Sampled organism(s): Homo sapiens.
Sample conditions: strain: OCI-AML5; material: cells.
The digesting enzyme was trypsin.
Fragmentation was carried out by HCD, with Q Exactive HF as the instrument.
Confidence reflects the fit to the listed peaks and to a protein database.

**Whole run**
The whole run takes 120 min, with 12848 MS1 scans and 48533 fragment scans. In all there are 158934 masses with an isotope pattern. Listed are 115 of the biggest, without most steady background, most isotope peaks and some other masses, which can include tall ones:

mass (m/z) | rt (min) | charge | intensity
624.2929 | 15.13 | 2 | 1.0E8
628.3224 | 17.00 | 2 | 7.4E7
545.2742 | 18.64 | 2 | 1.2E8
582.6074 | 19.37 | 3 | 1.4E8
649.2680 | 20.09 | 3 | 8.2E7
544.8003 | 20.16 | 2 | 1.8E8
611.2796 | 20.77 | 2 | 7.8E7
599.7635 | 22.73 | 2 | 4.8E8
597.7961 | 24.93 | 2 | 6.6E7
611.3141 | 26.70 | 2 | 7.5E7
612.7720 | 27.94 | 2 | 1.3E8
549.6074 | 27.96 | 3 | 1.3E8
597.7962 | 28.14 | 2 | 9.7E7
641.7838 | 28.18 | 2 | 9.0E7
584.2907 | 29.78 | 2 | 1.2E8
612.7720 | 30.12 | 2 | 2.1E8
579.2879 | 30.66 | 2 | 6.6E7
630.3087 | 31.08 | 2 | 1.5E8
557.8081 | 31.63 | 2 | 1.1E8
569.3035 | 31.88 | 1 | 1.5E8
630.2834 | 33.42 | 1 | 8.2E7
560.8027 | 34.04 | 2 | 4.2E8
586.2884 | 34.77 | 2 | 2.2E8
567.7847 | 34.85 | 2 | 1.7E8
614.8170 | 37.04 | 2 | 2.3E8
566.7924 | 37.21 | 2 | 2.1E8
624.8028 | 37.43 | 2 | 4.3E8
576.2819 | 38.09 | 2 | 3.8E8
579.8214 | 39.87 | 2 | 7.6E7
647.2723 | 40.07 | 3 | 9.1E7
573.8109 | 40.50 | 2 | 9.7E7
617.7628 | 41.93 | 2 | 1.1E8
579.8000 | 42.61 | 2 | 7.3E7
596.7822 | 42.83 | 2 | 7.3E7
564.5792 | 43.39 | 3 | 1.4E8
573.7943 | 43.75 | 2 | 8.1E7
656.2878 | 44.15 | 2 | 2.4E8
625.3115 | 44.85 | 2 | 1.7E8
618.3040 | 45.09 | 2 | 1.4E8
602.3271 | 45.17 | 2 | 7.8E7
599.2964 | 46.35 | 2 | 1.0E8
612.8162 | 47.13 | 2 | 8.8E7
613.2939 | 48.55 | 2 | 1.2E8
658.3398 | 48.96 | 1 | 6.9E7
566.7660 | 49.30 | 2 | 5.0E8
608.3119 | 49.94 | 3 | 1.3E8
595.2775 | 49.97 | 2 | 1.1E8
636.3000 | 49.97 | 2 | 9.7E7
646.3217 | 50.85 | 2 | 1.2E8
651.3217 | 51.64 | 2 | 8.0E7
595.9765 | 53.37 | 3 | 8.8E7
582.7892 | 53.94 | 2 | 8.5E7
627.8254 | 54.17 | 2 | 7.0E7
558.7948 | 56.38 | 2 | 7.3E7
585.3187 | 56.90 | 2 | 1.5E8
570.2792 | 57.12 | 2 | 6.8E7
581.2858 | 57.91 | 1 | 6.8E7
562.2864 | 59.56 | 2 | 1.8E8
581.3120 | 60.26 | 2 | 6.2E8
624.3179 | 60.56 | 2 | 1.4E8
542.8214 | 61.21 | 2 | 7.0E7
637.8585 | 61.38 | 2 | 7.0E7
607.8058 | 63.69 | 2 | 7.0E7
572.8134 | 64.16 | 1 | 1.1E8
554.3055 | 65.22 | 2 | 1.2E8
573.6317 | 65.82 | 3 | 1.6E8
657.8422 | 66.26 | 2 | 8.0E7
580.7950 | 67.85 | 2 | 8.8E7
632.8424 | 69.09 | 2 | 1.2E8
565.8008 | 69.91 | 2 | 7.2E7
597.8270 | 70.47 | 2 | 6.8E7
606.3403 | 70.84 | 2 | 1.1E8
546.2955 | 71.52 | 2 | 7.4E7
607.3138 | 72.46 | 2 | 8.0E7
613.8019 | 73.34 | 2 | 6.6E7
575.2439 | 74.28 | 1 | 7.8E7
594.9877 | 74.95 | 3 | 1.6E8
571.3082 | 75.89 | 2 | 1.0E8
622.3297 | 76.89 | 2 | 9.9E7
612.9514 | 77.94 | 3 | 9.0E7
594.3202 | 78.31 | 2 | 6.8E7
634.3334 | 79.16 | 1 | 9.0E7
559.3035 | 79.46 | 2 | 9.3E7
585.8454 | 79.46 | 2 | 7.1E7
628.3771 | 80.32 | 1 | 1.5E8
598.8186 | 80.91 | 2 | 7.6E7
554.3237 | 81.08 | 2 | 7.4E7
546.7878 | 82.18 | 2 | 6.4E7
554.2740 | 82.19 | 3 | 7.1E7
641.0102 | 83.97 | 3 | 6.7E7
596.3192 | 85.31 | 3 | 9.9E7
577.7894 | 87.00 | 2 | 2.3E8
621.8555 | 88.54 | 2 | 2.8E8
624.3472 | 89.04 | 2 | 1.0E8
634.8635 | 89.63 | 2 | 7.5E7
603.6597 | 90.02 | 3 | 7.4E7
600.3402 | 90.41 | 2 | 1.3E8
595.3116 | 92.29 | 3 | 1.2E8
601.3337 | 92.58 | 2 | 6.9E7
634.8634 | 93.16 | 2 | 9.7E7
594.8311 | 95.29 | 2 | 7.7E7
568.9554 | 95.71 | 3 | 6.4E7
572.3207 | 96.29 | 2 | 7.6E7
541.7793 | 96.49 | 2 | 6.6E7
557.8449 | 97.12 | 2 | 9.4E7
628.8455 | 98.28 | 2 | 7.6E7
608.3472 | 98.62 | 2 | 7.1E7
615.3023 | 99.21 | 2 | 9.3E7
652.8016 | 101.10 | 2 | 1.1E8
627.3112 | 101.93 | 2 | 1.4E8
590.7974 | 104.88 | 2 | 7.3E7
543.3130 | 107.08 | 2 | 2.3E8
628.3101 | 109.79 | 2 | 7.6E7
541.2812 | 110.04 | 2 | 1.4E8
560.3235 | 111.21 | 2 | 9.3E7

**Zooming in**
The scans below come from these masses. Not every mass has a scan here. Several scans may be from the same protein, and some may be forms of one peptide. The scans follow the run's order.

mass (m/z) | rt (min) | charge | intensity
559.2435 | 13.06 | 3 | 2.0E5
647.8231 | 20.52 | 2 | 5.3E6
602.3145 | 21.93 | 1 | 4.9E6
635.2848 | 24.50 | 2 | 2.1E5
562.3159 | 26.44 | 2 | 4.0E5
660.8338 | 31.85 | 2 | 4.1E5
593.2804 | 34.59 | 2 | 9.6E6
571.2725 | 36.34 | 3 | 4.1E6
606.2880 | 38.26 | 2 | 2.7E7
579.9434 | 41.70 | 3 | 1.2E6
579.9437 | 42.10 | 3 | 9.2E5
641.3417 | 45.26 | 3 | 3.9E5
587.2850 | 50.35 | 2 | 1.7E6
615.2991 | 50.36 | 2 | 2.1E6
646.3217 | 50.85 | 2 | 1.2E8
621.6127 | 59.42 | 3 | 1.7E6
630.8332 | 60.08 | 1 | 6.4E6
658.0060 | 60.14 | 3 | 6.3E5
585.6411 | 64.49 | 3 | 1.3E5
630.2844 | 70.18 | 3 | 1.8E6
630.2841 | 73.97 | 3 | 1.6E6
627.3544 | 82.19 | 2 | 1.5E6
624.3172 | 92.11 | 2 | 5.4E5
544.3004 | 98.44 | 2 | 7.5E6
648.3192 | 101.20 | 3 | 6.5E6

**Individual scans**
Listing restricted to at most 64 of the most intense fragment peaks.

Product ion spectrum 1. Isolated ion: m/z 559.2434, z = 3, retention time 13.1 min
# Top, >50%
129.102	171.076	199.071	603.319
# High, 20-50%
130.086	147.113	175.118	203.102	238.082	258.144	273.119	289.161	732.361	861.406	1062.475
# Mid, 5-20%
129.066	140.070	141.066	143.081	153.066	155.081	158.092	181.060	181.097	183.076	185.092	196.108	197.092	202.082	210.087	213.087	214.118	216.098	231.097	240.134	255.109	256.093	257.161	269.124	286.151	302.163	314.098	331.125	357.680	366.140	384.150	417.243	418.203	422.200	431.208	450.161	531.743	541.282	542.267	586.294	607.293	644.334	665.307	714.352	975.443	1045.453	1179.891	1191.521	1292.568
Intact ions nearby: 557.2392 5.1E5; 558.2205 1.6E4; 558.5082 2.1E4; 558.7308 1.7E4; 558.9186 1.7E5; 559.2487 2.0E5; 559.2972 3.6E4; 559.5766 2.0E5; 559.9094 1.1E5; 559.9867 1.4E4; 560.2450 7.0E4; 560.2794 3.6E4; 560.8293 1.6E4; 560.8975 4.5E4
Peptide candidates:
- [Delta:H(2)C(2)]-DGGQTESNEEGKENR	probable
Source protein: Ubiquitin-associated protein 2-like (UBAP2L, Q14157)
Labelled peaks:
a2	171.076
b2	199.071
y5	603.319
y1	175.118
y6	732.361
y7	861.406
int. KE	258.144
y2	289.161
int. TE-28	203.102
b3-18	238.082
y9	1062.475
y3	418.203
b3	256.093
int. KE-18	240.134
int. TE	231.097
y1-17	158.092
y6-18	714.352
y7-18(2+)	422.200
b4	384.150
b2-18	181.060
y9(2+)	531.743
int. TE-18	213.087
y5(2+)	302.163
y6-18(2+)	357.680
int. SN	202.082
b4-18	366.140
y9-17	1045.453
int. ESN	331.125
y8	975.443
y10	1191.521
y5-17	586.294
y7(2+)	431.208
y11	1292.568

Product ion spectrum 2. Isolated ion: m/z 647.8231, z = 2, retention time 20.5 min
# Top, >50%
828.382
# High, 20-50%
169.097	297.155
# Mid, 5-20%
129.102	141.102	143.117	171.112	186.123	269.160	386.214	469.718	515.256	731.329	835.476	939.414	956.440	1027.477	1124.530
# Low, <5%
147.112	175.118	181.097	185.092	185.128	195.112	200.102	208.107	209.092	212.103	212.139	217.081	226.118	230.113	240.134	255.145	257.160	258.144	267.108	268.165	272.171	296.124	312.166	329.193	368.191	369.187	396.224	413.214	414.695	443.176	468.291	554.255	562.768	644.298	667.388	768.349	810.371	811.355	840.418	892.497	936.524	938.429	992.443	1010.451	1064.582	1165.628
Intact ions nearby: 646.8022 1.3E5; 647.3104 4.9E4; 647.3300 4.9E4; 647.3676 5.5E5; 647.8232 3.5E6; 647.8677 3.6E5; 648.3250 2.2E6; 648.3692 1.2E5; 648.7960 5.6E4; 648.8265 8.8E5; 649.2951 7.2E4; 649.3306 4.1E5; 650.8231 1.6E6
Peptide candidates:
- VAPAQPSEEGPGR	confident
Source protein: Eukaryotic translation initiation factor 4B (EIF4B, P23588)
Labelled peaks:
y8	828.382
int. PAQ	297.155
int. AP	169.097
int. AP-28	141.102
y4	386.214
y10	1027.477
y9-18(2+)	469.718
y11	1124.530
y7	731.329
y9	956.440
y5	515.256
y9-17	939.414
a2	143.117
b2	171.112
y1	175.118
y8-18	810.371
y3-17	312.166
int. APAQ	368.191
int. APA	240.134
y8-17	811.355
y8(2+)	414.695
int. AQ	200.102
y3	329.193
y9-18	938.429
b3	268.165
y4-17	369.187
y6	644.298
y11(2+)	562.768
int. SE	217.081
int. PS	185.092
int. QP	226.118
y11-17(2+)	554.255
int. GPG	212.103
y10-17	1010.451
int. PSEE	443.176

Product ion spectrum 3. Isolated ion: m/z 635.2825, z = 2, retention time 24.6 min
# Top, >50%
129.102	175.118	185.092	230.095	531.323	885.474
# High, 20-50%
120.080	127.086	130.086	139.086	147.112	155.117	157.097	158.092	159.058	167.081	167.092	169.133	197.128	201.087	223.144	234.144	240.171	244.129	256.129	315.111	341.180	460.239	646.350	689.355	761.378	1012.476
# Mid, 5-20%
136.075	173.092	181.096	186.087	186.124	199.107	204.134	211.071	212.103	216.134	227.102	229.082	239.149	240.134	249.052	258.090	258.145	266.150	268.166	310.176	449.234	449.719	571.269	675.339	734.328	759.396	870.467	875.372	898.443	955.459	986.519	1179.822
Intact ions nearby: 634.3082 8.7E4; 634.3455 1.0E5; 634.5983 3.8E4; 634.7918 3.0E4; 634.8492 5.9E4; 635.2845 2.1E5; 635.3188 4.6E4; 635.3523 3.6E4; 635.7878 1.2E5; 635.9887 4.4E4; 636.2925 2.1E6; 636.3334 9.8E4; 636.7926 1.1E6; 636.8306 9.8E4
Peptide candidates:
- [Delta:H(2)C(2)]-C[Carbamidomethyl]AGGHDDATLAR	probable
Source protein: DNA ligase 3 (LIG3, P49916)
Labelled peaks:
y1	175.118
y5	531.323
a2	230.095
y10	1012.476
y7	761.378
a1	159.058
y6	646.350
y1-17	158.092
b3	315.111
b2	258.090
y9	955.459
y8	898.443
y8(2+)	449.719
int. AGG	186.087

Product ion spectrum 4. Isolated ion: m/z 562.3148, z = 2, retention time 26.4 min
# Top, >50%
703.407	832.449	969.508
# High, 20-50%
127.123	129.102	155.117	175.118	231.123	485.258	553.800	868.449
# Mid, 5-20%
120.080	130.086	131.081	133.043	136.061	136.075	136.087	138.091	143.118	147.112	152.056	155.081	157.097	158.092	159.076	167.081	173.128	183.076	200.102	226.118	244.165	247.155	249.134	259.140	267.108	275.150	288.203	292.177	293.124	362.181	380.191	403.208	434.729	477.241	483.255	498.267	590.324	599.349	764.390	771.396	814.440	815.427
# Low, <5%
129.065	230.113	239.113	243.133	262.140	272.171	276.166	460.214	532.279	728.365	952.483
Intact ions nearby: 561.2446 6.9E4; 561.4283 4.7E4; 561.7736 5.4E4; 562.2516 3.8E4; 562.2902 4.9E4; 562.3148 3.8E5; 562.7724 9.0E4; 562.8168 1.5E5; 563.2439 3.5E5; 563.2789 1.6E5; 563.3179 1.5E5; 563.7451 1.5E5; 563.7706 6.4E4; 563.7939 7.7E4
Peptide candidates:
- [Delta:H(2)C(2)]-KHELLNSTR	probable
Source protein: General transcription factor II-I (GTF2I, P78347)
Labelled peaks:
y7	832.449
y8	969.508
y6	703.407
y1	175.118
b1	155.117
a1	127.123
precursor-17(2+)	553.800
y8(2+)	485.258
y5	590.324
int. HE	267.108
y4	477.241
b2	292.177
y1-17	158.092
y7-18	814.440
int. HEL	380.191
b2-17	275.150
int. HEL-18	362.181
y2-17	259.140
b3-18	403.208
y7-17	815.427
int. HE-28	239.113
y2	276.166
int. EL	243.133
y4-17	460.214
y8-17	952.483

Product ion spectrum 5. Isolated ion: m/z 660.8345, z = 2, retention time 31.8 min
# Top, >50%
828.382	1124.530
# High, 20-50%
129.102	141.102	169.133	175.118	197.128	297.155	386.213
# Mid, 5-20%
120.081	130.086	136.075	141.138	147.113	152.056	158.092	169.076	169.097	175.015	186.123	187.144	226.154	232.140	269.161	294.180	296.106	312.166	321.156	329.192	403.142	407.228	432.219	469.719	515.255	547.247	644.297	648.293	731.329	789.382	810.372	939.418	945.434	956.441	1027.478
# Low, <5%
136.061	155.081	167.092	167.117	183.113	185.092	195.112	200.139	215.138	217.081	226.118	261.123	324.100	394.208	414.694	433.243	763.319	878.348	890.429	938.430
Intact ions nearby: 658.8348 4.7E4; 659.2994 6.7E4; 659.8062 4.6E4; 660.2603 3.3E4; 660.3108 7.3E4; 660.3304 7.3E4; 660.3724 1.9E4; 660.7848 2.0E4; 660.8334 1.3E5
Compared with scan 2, this peptide measures about 26.02 Da heavier. Recurring here: that scan's y5, y6, y7, y8, y8(2+), y9, y10 and y11. Moved by the same mass: that scan's b3 to 294.180.
Peptide candidates:
- [Delta:H(2)C(2)]-VAPAQPSEEGPGR	probable
Source protein: Eukaryotic translation initiation factor 4B (EIF4B, P23588)
Labelled peaks:
y8	828.382
y11	1124.530
a2	169.133
b2	197.128
int. PAQ	297.155
y1	175.118
y4	386.213
int. AP-28	141.102
int. AP	169.097
y10	1027.478
y9-18(2+)	469.719
y5	515.255
y9	956.441
y9-17	939.418
y3-17	312.166
y7	731.329
y2	232.140
y1-17	158.092
int. SEEG	403.142
b8-17	789.382
b3	294.180
y8-18	810.372
y3	329.192
y6	644.297
int. PAQP	394.208
int. QP	226.118
int. GP	155.081
y9-18	938.430
int. PS	185.092
int. SE	217.081
y8(2+)	414.694

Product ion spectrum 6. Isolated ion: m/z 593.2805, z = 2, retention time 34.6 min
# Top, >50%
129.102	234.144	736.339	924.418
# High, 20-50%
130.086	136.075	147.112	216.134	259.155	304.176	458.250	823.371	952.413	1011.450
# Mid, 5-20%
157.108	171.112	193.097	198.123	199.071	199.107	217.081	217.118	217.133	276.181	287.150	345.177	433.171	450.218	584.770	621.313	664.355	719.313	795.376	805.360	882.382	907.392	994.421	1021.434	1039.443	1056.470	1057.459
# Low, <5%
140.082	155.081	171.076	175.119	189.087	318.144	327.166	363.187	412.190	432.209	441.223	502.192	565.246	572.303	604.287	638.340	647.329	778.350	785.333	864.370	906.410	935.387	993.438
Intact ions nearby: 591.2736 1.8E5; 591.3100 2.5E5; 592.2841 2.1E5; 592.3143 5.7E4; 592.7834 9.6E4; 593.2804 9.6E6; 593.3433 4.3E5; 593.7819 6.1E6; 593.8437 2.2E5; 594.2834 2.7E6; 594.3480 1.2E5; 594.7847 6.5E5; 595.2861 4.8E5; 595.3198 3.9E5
Peptide candidates:
- RFPGYDSESK	confident
Source protein: Large ribosomal subunit protein uL18 (RPL5, P46777)
Labelled peaks:
b6	736.339
y1-18	129.102
y2	234.144
a8	924.418
y1	147.112
y1-17	130.086
b8	952.413
b7	823.371
b4	458.250
imm Y	136.075
b2	304.176
y2-18	216.134
a9	1011.450
b5	621.313
y4	450.218
int. PGYD	433.171
a2	276.181
b7-18	805.360
b6-17	719.313
b2-17	287.150
b9	1039.443
a7	795.376
y3-18	345.177
y8	882.382
int. SE	217.081
b9-18	1021.434
int. SE-18	199.071
y2-17	217.118
precursor-17(2+)	584.770
int. PGY	318.144
b8-17	935.387
y4-18	432.209
int. PG	155.081
int. SE-28	189.087
y3	363.187
b4-17	441.223
b5-17	604.287
y5	565.246
b7(2+)	412.190
y7	785.333
y8-18	864.370

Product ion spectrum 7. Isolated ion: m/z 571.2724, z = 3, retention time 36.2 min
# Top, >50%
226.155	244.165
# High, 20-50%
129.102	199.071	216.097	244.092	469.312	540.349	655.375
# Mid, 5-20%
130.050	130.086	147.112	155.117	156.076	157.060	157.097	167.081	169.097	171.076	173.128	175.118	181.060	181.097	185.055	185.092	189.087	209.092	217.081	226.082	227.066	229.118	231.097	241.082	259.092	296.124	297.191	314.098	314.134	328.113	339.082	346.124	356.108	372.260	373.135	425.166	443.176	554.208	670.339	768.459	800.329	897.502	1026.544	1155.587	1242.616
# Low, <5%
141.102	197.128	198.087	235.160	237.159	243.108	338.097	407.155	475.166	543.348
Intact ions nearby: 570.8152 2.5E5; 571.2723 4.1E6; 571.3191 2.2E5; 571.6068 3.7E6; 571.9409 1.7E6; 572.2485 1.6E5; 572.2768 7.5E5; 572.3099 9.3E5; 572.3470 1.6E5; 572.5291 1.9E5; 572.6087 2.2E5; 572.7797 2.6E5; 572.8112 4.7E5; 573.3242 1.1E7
Peptide candidates:
- NEEPSEEEIDAPKPK	confident
Source protein: Nucleolar RNA helicase 2 (DDX21, Q9NR30)
Labelled peaks:
y2-18	226.155
y2	244.165
y1-18	129.102
y6	655.375
a2	216.097
b2	244.092
y4	469.312
y5	540.349
int. SE-18	199.071
int. SE	217.081
int. EPS-18	296.124
b3	373.135
y7	768.459
int. EEPS	443.176
y1	147.112
int. PS	185.092
int. EE	259.092
b2-18	226.082
y11	1242.616
b2-17	227.066
y8	897.502
int. EPS	314.134
int. EE-18	241.082
int. APK	297.191
int. PS-28	157.097
y9	1026.544
int. PS-18	167.081
int. SEE	346.124
y3	372.260
b3-17	356.108
y12(2+)	670.339
int. SE-28	189.087
y10	1155.587
int. EE-28	231.097
int. AP	169.097
y1-17	130.086
int. SEE-18	328.113
int. ID	229.118
int. SEEE	475.166
int. AP-28	141.102
y4(2+)	235.160

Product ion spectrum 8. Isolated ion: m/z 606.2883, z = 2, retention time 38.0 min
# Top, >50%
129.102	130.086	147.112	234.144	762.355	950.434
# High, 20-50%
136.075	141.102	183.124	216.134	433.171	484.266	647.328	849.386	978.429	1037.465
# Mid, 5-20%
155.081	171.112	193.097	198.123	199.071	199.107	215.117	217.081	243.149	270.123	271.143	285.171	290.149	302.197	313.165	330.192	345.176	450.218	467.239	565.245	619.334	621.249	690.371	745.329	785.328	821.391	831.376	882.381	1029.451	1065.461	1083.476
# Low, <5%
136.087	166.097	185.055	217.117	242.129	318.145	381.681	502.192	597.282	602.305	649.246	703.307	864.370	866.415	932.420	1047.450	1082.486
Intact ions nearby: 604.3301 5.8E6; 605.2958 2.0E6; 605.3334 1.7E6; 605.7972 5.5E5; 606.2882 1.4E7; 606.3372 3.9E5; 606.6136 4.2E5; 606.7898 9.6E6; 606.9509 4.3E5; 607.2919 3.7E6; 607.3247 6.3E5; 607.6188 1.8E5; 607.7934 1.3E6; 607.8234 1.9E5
Against scan 6, the neutral mass is about 26.02 Da heavier. Recurring here: scan 6's y1, y2, y4, y5, y7 and y8. Shifted by that mass: that scan's b2 to 330.192, b4 to 484.266, b5 to 647.328, b6 to 762.355, b7 to 849.386.
Peptide candidates:
- [Delta:H(2)C(2)]-RFPGYDSESK	probable
Source protein: Large ribosomal subunit protein uL18 (RPL5, P46777)
Labelled peaks:
b6	762.355
y2	234.144
y1-18	129.102
a8	950.434
y1	147.112
y1-17	130.086
b8	978.429
b7	849.386
imm Y	136.075
b1	183.124
b4	484.266
y2-18	216.134
int. PGYD	433.171
a9	1037.465
b5	647.328
b7-18	831.376
y4	450.218
b2	330.192
a5	619.334
y8	882.381
b9	1065.461
a7	821.391
y3-18	345.176
int. SE	217.081
b2-17	313.165
b6-17	745.329
a2	302.197
b4-17	467.239
y7	785.328
y5	565.245
int. SE-18	199.071
int. PG	155.081
y9	1029.451
int. PGY	318.145
y2-17	217.117
precursor-18(2+)	597.282
b9-18	1047.450
y8-18	864.370
int. PGYDSE	649.246
b6(2+)	381.681

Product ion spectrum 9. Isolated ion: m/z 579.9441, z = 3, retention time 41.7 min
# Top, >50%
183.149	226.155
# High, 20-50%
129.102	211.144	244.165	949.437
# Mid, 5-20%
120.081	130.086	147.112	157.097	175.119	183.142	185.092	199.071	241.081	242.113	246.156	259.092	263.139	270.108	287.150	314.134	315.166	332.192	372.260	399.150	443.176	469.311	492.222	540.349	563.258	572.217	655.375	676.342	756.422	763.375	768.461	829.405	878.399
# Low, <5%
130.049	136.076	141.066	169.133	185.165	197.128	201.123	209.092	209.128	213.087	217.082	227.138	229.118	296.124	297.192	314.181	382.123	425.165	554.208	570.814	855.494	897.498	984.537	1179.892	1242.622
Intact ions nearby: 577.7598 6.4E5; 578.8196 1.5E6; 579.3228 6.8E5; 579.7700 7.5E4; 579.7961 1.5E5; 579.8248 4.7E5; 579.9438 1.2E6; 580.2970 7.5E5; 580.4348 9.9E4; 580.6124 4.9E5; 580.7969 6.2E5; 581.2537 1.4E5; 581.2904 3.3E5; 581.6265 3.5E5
Relative to scan 7, the neutral mass is about 26.02 Da heavier. The peaks in common include that scan's y2, y3, y4, y5, y6, y7, y8 and y11. Shifted by that mass: that scan's b2 to 270.108, b3 to 399.150.
Peptide candidates:
- [Delta:H(2)C(2)]-NEEPSEEEIDAPKPK	probable
Source protein: Nucleolar RNA helicase 2 (DDX21, Q9NR30)
Labelled peaks:
y2-18	226.155
y1-18	129.102
y2	244.165
y6	655.375
b2	270.108
y1	147.112
a2	242.113
b3	399.150
y5	540.349
y4	469.311
y1-17	130.086
int. EEPS	443.176
int. PSEEE	572.217
int. EPS	314.134
y7	768.461
y3	372.260
int. EPS-18	296.124
y8	897.498
b1	141.066
b3-17	382.123
y2-17	227.138
int. APK	297.192
y11	1242.622

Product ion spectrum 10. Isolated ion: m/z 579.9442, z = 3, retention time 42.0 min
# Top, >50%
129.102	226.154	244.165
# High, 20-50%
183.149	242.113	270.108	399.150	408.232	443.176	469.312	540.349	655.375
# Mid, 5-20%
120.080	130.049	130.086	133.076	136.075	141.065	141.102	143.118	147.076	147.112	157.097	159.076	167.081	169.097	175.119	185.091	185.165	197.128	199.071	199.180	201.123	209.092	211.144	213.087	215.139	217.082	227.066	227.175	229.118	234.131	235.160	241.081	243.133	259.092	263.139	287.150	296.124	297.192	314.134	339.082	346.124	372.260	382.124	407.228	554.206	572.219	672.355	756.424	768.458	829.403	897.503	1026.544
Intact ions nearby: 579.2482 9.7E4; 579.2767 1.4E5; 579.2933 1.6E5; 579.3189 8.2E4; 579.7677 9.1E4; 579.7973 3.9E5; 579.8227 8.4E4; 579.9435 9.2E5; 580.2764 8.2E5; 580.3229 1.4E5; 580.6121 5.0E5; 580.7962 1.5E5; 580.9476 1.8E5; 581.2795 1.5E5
The same precursor as scan 9 and at about the same time. The peaks in common include that scan's y1, y2, y3, y4, y5, y6, y7 and y8.
Peptide candidates:
- [Delta:H(2)C(2)]-NEEPSEEEIDAPKPK	probable
Source protein: Nucleolar RNA helicase 2 (DDX21, Q9NR30)
Labelled peaks:
y2-18	226.154
y2	244.165
y1-18	129.102
b2	270.108
y6	655.375
y4	469.312
a2	242.113
y5	540.349
b3	399.150
int. EEPS	443.176
y1	147.112
int. PSEEE	572.219
int. EPS-18	296.124
y7	768.458
int. EPS	314.134
int. APK	297.192
y1-17	130.086
y8	897.503
b3-17	382.124
int. SEE	346.124
y9	1026.544
y3	372.260
b1	141.065
y4(2+)	235.160

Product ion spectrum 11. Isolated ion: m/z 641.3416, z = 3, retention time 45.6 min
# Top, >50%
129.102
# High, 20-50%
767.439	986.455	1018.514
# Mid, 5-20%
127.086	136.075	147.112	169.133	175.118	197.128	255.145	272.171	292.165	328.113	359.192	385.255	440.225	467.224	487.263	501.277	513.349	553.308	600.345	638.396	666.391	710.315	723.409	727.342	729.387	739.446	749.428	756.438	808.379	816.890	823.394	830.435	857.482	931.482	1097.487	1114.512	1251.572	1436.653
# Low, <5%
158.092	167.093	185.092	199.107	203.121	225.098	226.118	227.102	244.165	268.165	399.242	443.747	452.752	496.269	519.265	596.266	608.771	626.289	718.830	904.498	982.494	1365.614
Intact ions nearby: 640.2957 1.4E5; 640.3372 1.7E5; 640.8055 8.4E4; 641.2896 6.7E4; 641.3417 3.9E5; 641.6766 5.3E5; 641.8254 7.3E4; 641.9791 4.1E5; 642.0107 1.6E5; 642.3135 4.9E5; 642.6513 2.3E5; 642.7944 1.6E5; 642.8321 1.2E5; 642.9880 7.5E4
Peptide candidates:
- [Carbamidomethyl]-RPELLTHSTTEVTQPR	likely
Source protein: General transcription factor II-I (GTF2I, P78347), if the peptide is right
Labelled peaks:
b6	767.439
y9	1018.514
y1	175.118
b6-18	749.428
y8	931.482
y7	830.435
b5	666.391
a6	739.446
y5	600.345
y2-17	255.145
b4	553.308
y6	729.387
y2	272.171
b3	440.225
y4	501.277
b8-18(2+)	487.263
a5	638.396
y5-17(2+)	292.165
b7(2+)	452.752
y1-17	158.092
b7	904.498
b7-18(2+)	443.747
b8(2+)	496.269

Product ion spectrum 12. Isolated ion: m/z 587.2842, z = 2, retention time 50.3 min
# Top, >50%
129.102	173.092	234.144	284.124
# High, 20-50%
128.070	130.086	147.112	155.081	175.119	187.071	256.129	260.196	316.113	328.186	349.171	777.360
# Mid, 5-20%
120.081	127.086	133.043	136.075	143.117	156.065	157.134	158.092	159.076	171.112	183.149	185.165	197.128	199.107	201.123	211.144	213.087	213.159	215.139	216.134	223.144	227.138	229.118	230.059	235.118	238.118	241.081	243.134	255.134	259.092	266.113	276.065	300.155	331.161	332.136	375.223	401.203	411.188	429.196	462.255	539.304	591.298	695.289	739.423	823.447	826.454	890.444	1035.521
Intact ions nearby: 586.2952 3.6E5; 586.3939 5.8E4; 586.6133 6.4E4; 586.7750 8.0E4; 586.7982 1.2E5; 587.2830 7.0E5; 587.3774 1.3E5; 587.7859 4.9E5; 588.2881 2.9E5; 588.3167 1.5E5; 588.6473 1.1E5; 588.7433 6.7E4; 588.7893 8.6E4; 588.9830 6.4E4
Peptide candidates:
- [Delta:H(2)C(2)]-EQLGEEIDSK	probable
Source protein: Nucleolar RNA helicase 2 (DDX21, Q9NR30)
Labelled peaks:
y2	234.144
b2	284.124
y1-18	129.102
y1	147.112
a2	256.129
y3	349.171
int. GEE	316.113
a1	128.070
y7	777.360
y1-17	130.086
int. LGEE	429.196
y4	462.255
y8	890.444
b2-18	266.113
y2-18	216.134
y5	591.298
int. LGE	300.155
b1	156.065
y3-18	331.161
b6-17	695.289

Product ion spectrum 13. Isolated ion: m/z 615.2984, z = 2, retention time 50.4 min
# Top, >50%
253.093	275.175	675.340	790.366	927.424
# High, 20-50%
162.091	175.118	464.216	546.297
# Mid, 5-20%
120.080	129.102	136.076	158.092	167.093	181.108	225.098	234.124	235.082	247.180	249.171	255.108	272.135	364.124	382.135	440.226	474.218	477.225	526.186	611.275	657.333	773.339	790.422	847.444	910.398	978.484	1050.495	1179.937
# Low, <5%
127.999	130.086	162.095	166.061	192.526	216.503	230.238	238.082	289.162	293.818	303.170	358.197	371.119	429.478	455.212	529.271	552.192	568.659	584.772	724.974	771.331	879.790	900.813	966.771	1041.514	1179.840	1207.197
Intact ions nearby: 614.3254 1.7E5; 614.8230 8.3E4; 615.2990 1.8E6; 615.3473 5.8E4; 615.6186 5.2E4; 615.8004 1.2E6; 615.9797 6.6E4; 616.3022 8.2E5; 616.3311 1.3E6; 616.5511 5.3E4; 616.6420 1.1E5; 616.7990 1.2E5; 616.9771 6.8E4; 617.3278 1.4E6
Peptide candidates:
- [Delta:H(2)C(2)]-YLHDESGLNR	probable
Source protein: Septin-2 (SEPTIN2, Q15019)
Labelled peaks:
a2	275.175
y7	790.366
y8	927.424
y6	675.340
int. HD	253.093
a1	162.091
y8(2+)	464.216
y1	175.118
y5	546.297
y2-17	272.135
int. HDE-18	364.124
y7-17	773.339
y1-17	158.092
y8-17	910.398
int. HD-28	225.098
int. HDE	382.135
b3	440.226
imm Y	136.076
y6-18	657.333
y8-18(2+)	455.212
b6	771.331
y5-17	529.271
b2	303.170
y2	289.162

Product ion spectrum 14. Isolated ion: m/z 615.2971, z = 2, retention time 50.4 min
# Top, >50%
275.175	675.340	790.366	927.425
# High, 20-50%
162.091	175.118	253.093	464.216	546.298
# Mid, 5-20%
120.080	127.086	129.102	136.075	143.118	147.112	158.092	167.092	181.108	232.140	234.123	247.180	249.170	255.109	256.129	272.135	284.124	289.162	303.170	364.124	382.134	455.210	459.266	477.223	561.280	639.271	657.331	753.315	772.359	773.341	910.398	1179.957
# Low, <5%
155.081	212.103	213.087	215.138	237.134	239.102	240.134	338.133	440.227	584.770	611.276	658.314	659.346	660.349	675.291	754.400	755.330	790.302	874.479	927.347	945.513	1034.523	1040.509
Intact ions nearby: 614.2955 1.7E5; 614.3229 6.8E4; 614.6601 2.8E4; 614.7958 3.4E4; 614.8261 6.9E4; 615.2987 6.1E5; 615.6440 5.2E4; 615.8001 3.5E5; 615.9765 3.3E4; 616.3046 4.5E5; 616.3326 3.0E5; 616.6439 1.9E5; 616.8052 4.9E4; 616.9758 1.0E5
The same precursor as scan 13 and at about the same time. The peaks in common include scan 13's b3, y1, y2, y5, y6, y7, y8 and y8(2+).
Peptide candidates:
- [Delta:H(2)C(2)]-YLHDESGLNR	probable
Source protein: Septin-2 (SEPTIN2, Q15019)
Labelled peaks:
y7	790.366
a2	275.175
y8	927.425
y6	675.340
y8(2+)	464.216
a1	162.091
y5	546.298
y1	175.118
int. HD	253.093
y8-17	910.398
y2-17	272.135
y1-17	158.092
imm Y	136.075
y6-18	657.331
y4	459.266
int. HDE-18	364.124
int. HDE	382.134
y8-18(2+)	455.210
b2	303.170
y7-17	773.341
b6-18	753.315
y7-18	772.359
y2	289.162
y9	1040.509
y6-17	658.314
b3	440.227

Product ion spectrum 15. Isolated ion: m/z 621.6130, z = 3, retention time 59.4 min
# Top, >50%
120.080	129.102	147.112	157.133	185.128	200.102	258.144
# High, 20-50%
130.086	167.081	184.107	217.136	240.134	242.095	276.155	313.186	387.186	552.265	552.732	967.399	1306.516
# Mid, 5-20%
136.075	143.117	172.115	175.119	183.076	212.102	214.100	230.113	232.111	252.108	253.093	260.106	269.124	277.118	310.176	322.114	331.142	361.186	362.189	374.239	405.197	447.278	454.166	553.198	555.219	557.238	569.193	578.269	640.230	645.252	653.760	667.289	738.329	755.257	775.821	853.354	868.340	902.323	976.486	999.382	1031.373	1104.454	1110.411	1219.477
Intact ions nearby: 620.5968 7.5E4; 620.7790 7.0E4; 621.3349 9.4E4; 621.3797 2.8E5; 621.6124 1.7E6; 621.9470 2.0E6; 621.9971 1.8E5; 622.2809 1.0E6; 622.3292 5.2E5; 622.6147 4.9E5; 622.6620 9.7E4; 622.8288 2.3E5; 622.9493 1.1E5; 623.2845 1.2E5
Peptide candidates:
- LAQMISDHNDADFEEK	confident
Source protein: Ubiquitin-associated protein 2-like (UBAP2L, Q14157)
Labelled peaks:
a2	157.133
y1-18	129.102
y1	147.112
imm F	120.080
int. AQ	200.102
y2-18	258.144
b2	185.128
y2	276.155
y1-17	130.086
y4	552.265
y9(2+)	552.732
y11	1306.516
b3	313.186
y8	967.399
y3-18	387.186
y6	738.329
int. QM	260.106
y11(2+)	653.760
int. FE	277.118
int. QM-28	232.111
int. AQM	331.142
y5	667.289
y7	853.354
y9	1104.454
int. DH	253.093
y3	405.197
int. HN	252.108
int. SDHN	454.166
y10	1219.477
y13(2+)	775.821
y11-17(2+)	645.252

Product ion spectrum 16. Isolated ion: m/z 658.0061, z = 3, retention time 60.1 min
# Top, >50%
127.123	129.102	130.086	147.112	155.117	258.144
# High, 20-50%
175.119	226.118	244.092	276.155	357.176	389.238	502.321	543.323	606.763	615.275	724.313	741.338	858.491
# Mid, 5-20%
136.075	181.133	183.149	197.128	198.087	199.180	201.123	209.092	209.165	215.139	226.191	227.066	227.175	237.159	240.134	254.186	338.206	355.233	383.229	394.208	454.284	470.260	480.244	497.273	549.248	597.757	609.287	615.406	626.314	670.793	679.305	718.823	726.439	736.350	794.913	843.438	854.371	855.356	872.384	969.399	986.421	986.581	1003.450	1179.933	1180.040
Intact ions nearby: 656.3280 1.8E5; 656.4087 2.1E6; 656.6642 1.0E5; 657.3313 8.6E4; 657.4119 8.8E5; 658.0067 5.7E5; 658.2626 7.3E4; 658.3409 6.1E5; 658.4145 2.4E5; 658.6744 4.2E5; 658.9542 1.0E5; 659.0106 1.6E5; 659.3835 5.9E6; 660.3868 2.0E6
Peptide candidates:
- [Delta:H(2)C(2)]-KVENEDMNKDQILLEK	probable
Source protein: Septin-2 (SEPTIN2, Q15019)
Labelled peaks:
y1-18	129.102
y1	147.112
b1	155.117
y1-17	130.086
y2-18	258.144
a1	127.123
b6-17	724.313
b6	741.338
int. EN	244.092
y2	276.155
y7	858.491
y3	389.238
int. DQI	357.176
y4	502.321
b10(2+)	615.275
b10-17(2+)	606.763
int. IL	227.175
b11(2+)	679.305
int. IL-28	199.180
b8	986.421
b3	383.229
b4-18(2+)	240.134
b11-17(2+)	670.793
b7-17	855.356
b5	626.314
b5-17	609.287
int. DQIL	470.260
b2	254.186
b4-17	480.244
a2	226.191
b8-17	969.399
y5	615.406
b7	872.384
y8	986.581
b4	497.273
y6-17	726.439
a3	355.233
b9-17(2+)	549.248
b7-18	854.371
b2-17	237.159

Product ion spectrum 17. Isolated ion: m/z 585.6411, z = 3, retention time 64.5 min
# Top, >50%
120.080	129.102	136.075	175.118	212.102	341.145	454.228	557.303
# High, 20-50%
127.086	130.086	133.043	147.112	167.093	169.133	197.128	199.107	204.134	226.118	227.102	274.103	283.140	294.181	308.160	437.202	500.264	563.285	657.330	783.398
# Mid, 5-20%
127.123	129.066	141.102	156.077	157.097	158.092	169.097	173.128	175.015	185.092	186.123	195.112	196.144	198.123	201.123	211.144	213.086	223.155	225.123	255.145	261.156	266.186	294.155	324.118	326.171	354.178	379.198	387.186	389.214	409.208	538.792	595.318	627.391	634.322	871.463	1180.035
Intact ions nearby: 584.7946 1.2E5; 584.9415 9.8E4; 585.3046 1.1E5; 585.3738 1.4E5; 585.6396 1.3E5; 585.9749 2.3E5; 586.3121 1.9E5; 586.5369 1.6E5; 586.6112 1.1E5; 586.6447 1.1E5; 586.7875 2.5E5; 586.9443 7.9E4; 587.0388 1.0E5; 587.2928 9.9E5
Peptide candidates:
- [Delta:H(2)C(2)]-ANELPQPPVPEPANAGK	probable
Source protein: General transcription factor II-I (GTF2I, P78347)
Labelled peaks:
b3	341.145
y1-18	129.102
y6	557.303
b4	454.228
b2	212.102
y8	783.398
y1	147.112
int. PPV	294.181
y1-17	130.086
b4-17	437.202
int. VPE-18	308.160
int. PAN	283.140
y2	204.134
y2-18	186.123
y4(2+)	195.112
int. VPE	326.171
y4	389.214
y11(2+)	538.792
b3-17	324.118
int. PANA	354.178

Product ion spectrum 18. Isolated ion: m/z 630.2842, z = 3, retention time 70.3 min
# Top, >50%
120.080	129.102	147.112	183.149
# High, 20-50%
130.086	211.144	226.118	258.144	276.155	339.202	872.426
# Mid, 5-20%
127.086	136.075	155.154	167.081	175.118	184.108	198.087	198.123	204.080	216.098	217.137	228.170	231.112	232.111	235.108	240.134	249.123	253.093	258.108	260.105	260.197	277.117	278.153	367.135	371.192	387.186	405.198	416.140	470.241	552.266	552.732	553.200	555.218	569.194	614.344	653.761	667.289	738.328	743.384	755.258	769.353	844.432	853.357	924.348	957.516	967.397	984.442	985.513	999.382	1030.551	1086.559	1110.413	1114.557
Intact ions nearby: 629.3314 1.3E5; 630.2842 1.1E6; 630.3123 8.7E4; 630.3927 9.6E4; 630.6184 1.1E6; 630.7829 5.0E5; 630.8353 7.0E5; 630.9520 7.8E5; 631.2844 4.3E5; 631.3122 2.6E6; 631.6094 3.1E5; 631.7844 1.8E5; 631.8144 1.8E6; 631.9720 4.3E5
Against scan 15, the neutral mass is about 26.01 Da heavier. Shared peaks include scan 15's y3, y4, y5, y6, y7, y8, y9(2+) and y11(2+). Shifted by that mass: that scan's b2 to 211.144, b3 to 339.202.
Peptide candidates:
- [Delta:H(2)C(2)]-LAQMISDHNDADFEEK	probable
Source protein: Ubiquitin-associated protein 2-like (UBAP2L, Q14157)
Labelled peaks:
a2	183.149
y1-18	129.102
imm F	120.080
y1	147.112
b2	211.144
y2-18	258.144
y1-17	130.086
b3	339.202
y2	276.155
int. FE-28	249.123
y8	967.397
y4	552.266
y3-18	387.186
int. FE	277.117
y7	853.357
y6	738.328
int. QM-28	232.111
y9(2+)	552.732
y11(2+)	653.761
y5	667.289
int. QM	260.105
int. DH	253.093
y3	405.198
int. NDAD	416.140
int. DHN	367.135
b4	470.241

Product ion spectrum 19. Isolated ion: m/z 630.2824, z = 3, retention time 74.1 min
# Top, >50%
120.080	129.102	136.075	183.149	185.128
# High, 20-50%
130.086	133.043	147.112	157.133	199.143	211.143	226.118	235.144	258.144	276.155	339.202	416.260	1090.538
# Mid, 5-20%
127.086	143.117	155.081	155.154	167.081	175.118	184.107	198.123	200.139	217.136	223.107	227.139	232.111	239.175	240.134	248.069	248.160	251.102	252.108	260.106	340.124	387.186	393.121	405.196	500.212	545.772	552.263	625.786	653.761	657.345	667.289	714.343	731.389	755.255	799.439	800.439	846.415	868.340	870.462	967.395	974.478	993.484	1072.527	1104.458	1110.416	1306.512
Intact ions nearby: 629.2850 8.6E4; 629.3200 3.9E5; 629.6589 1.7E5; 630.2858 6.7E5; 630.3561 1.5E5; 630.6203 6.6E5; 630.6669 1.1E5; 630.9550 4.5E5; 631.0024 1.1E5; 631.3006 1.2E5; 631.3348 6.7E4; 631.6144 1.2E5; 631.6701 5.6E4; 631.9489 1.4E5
Same precursor as scan 18, but 4 min later. The peaks in common include scan 18's b3, y1, y2, y3, y4, y5, y8 and y11(2+).
Peptide candidates:
- [Delta:H(2)C(2)]-LAQMISDHNDADFEEK	probable
Source protein: Ubiquitin-associated protein 2-like (UBAP2L, Q14157)
Labelled peaks:
a2	183.149
y1-18	129.102
imm F	120.080
b2	211.143
y1	147.112
y2-18	258.144
b3	339.202
y1-17	130.086
y2	276.155
y4	552.263
y8	967.395
y3-18	387.186
y11	1306.512
y3	405.196
y5	667.289
y9	1104.458
y11(2+)	653.761
int. SDH	340.124

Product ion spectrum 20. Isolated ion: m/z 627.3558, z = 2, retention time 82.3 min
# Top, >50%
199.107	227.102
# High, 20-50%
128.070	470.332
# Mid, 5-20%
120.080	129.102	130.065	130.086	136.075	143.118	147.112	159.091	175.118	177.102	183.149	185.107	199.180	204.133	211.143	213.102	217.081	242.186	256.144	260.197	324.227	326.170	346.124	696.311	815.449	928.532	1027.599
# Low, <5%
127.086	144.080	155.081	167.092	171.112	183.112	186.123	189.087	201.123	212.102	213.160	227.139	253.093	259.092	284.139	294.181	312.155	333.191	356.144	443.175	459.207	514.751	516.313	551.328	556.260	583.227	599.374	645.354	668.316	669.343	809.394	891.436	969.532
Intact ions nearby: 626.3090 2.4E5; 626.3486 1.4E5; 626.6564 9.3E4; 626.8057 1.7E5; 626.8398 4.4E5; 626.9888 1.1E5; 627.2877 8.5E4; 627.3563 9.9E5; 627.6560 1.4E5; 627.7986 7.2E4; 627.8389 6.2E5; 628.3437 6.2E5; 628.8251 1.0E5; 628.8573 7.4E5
Peptide candidates:
- [Delta:H(2)C(2)]-AEVLSEEPILK	probable
Source protein: eIF5-mimic protein 2 (BZW1, Q7L1Q6)
Labelled peaks:
b2	227.102
a2	199.107
y4	470.332
y2	260.197
b3	326.170
y1-18	129.102
int. PI	211.143
y7	815.449
int. PI-28	183.149
y1	147.112
y1-17	130.086
y8	928.532
int. PIL	324.227
int. SE	217.081
int. SEE	346.124
y9	1027.599
y2-18	242.186
int. SEEP	443.175
int. LS	201.123
int. EE	259.092
int. LSEE	459.207
int. EEP	356.144
int. SE-28	189.087
int. LS-18	183.112
y5	599.374
int. VL	213.160

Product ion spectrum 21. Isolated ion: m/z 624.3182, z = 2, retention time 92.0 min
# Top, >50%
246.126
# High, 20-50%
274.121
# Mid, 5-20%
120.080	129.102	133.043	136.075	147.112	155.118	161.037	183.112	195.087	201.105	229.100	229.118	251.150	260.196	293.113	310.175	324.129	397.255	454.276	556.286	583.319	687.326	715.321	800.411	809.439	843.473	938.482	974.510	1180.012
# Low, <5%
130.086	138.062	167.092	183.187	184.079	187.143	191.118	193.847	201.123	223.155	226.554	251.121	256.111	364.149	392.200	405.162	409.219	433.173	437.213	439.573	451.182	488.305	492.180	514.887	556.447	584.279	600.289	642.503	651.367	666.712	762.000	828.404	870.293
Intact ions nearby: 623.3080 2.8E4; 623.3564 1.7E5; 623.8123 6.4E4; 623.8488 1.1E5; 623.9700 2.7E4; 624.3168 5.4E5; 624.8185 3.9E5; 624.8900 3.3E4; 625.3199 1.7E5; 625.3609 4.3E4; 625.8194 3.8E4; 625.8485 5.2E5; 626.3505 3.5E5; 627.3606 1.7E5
Peptide candidates:
- C[Carbamidomethyl]IMFLEGHLK	confident
Source protein: U4/U6 small nuclear ribonucleoprotein Prp4 (PRPF4, O43172)
Labelled peaks:
a2	246.126
b2	274.121
a1	133.043
imm F	120.080
y8	974.510
y4	454.276
y1	147.112
int. EGH	324.129
y2	260.196
y1-18	129.102
y7	843.473
int. GH	195.087
int. HL	251.150
y5	583.319
y3	397.255
y1-17	130.086
int. GH-28	167.092
int. LEGH	437.213
int. HL-28	223.155
b3	405.162
int. IMF	392.200
b2-18	256.111

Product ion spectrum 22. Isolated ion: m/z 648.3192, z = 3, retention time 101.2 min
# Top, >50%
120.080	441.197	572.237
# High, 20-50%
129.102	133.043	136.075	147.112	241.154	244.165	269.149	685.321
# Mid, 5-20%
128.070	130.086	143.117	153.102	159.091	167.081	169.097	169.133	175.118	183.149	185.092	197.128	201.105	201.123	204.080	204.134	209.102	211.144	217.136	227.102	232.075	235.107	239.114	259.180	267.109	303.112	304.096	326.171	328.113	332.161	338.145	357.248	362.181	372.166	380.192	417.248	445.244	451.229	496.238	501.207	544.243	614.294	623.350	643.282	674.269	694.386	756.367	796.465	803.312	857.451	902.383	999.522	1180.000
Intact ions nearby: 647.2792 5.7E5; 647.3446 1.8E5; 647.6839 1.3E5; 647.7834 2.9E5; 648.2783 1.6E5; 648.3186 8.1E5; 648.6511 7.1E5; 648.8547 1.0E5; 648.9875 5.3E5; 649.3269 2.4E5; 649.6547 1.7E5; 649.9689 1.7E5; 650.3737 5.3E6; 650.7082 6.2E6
Peptide candidates:
- [Delta:H(2)C(2)]-IEGDMIVC[Carbamidomethyl]AAYAHELPK	probable
Source protein: Large ribosomal subunit protein uL18 (RPL5, P46777)
Labelled peaks:
b4	441.197
b5	572.237
imm C(cam)	133.043
y1-18	129.102
imm Y	136.075
y1	147.112
y2	244.165
b2	269.149
a2	241.154
b6	685.321
int. AHE	338.145
y1-17	130.086
a5	544.243
int. GDM	304.096
int. HE	267.109
y5	623.350
b3	326.171
int. LP-28	183.149
int. LP	211.144
int. C[Carbamidomethyl]A-28	204.080
int. YAHE	501.207
y6	694.386
y7	857.451
y9	999.522
int. C[Carbamidomethyl]AA	303.112
int. HE-28	239.114
int. AY	235.107
int. C[Carbamidomethyl]A	232.075
int. HEL	380.192
int. AHEL	451.229
int. AH	209.102
int. HEL-18	362.181
int. YAH	372.166
y3	357.248

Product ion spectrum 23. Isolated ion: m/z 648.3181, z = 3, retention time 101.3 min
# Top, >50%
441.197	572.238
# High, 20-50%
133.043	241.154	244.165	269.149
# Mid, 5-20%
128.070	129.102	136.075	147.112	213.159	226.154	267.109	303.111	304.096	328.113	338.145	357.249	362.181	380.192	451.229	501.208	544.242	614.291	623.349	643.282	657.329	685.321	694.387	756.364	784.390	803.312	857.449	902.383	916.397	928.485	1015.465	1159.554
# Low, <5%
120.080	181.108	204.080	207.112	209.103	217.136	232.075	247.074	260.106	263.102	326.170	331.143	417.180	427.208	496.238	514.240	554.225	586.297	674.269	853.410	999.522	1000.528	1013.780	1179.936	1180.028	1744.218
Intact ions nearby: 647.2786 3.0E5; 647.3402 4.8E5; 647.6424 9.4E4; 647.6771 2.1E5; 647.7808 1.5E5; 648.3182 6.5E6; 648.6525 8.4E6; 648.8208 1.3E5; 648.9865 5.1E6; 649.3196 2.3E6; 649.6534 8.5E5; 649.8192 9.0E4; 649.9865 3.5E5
The same precursor as scan 22 and at about the same time. The peaks in common include that scan's b6, y1, y2, y3, y5, y6, y7 and y9.
Peptide candidates:
- [Delta:H(2)C(2)]-IEGDMIVC[Carbamidomethyl]AAYAHELPK	probable
Source protein: Large ribosomal subunit protein uL18 (RPL5, P46777)
Labelled peaks:
b4	441.197
b5	572.238
a2	241.154
imm C(cam)	133.043
y2	244.165
b2	269.149
b6	685.321
int. AHE	338.145
imm Y	136.075
a5	544.242
int. HE	267.109
int. GDM	304.096
y6	694.387
y1	147.112
int. IV	213.159
a6	657.329
int. YAHE	501.208
int. AHEL	451.229
int. C[Carbamidomethyl]AA	303.111
y7	857.449
y10	1159.554
b7	784.390
int. HEL-18	362.181
y5	623.349
y1-18	129.102
y2-18	226.154
int. HEL	380.192
y8	928.485
y3	357.249
b9	1015.465
int. AH	209.103
int. C[Carbamidomethyl]A	232.075
int. C[Carbamidomethyl]A-28	204.080
y9	999.522
int. GDMI	417.180
int. DM	247.074
int. VC[Carbamidomethyl]A	331.143
int. VC[Carbamidomethyl]	260.106
b3	326.170
b5-18	554.225
int. AH-28	181.108

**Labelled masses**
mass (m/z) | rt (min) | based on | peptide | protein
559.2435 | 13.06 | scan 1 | [Delta:H(2)C(2)]-DGGQTESNEEGKENR | UBAP2L
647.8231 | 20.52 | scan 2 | VAPAQPSEEGPGR | EIF4B
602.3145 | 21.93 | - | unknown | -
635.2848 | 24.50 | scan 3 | [Delta:H(2)C(2)]-C[Carbamidomethyl]AGGHDDATLAR | LIG3
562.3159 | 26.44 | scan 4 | [Delta:H(2)C(2)]-KHELLNSTR | GTF2I
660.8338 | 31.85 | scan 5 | [Delta:H(2)C(2)]-VAPAQPSEEGPGR | EIF4B
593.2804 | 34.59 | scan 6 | RFPGYDSESK | RPL5
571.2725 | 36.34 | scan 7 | NEEPSEEEIDAPKPK | DDX21
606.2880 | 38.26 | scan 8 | [Delta:H(2)C(2)]-RFPGYDSESK | RPL5
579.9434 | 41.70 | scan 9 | [Delta:H(2)C(2)]-NEEPSEEEIDAPKPK | DDX21
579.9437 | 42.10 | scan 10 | [Delta:H(2)C(2)]-NEEPSEEEIDAPKPK | DDX21
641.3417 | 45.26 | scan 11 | [Carbamidomethyl]-RPELLTHSTTEVTQPR (uncertain) | GTF2I, if the peptide is right
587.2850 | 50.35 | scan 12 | [Delta:H(2)C(2)]-EQLGEEIDSK | DDX21
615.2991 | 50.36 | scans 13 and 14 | [Delta:H(2)C(2)]-YLHDESGLNR | SEPTIN2
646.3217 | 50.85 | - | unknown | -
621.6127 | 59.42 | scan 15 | LAQMISDHNDADFEEK | UBAP2L
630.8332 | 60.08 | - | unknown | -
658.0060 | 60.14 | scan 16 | [Delta:H(2)C(2)]-KVENEDMNKDQILLEK | SEPTIN2
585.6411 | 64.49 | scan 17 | [Delta:H(2)C(2)]-ANELPQPPVPEPANAGK | GTF2I
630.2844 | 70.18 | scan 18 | [Delta:H(2)C(2)]-LAQMISDHNDADFEEK | UBAP2L
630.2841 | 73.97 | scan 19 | [Delta:H(2)C(2)]-LAQMISDHNDADFEEK | UBAP2L
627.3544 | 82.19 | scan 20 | [Delta:H(2)C(2)]-AEVLSEEPILK | BZW1
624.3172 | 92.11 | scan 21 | C[Carbamidomethyl]IMFLEGHLK | PRPF4
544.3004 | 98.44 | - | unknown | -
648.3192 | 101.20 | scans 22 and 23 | [Delta:H(2)C(2)]-IEGDMIVC[Carbamidomethyl]AAYAHELPK | RPL5

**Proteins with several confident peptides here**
- Scans 1, 15, 18 and 19: 2 peptides of Ubiquitin-associated protein 2-like (UBAP2L, Q14157). These scans cover residues 38-53 and 110-124 of its 1087 residues.
- Scans 4 and 17: 2 peptides of General transcription factor II-I (GTF2I, P78347). These scans cover residues 327-343 and 435-443 of its 998 residues. Scan 11 may belong here too.
- Scans 6, 8, 22 and 23: 2 peptides of Large ribosomal subunit protein uL18 (RPL5, P46777). These scans cover residues 69-85 and 179-188 of its 297 residues.
- Scans 7, 9, 10 and 12: 2 peptides of Nucleolar RNA helicase 2 (DDX21, Q9NR30). These scans cover residues 117-131 and 659-668 of its 783 residues.
- Scans 13, 14 and 16: 2 peptides of Septin-2 (SEPTIN2, Q15019). These scans cover residues 129-138 and 310-325 of its 361 residues.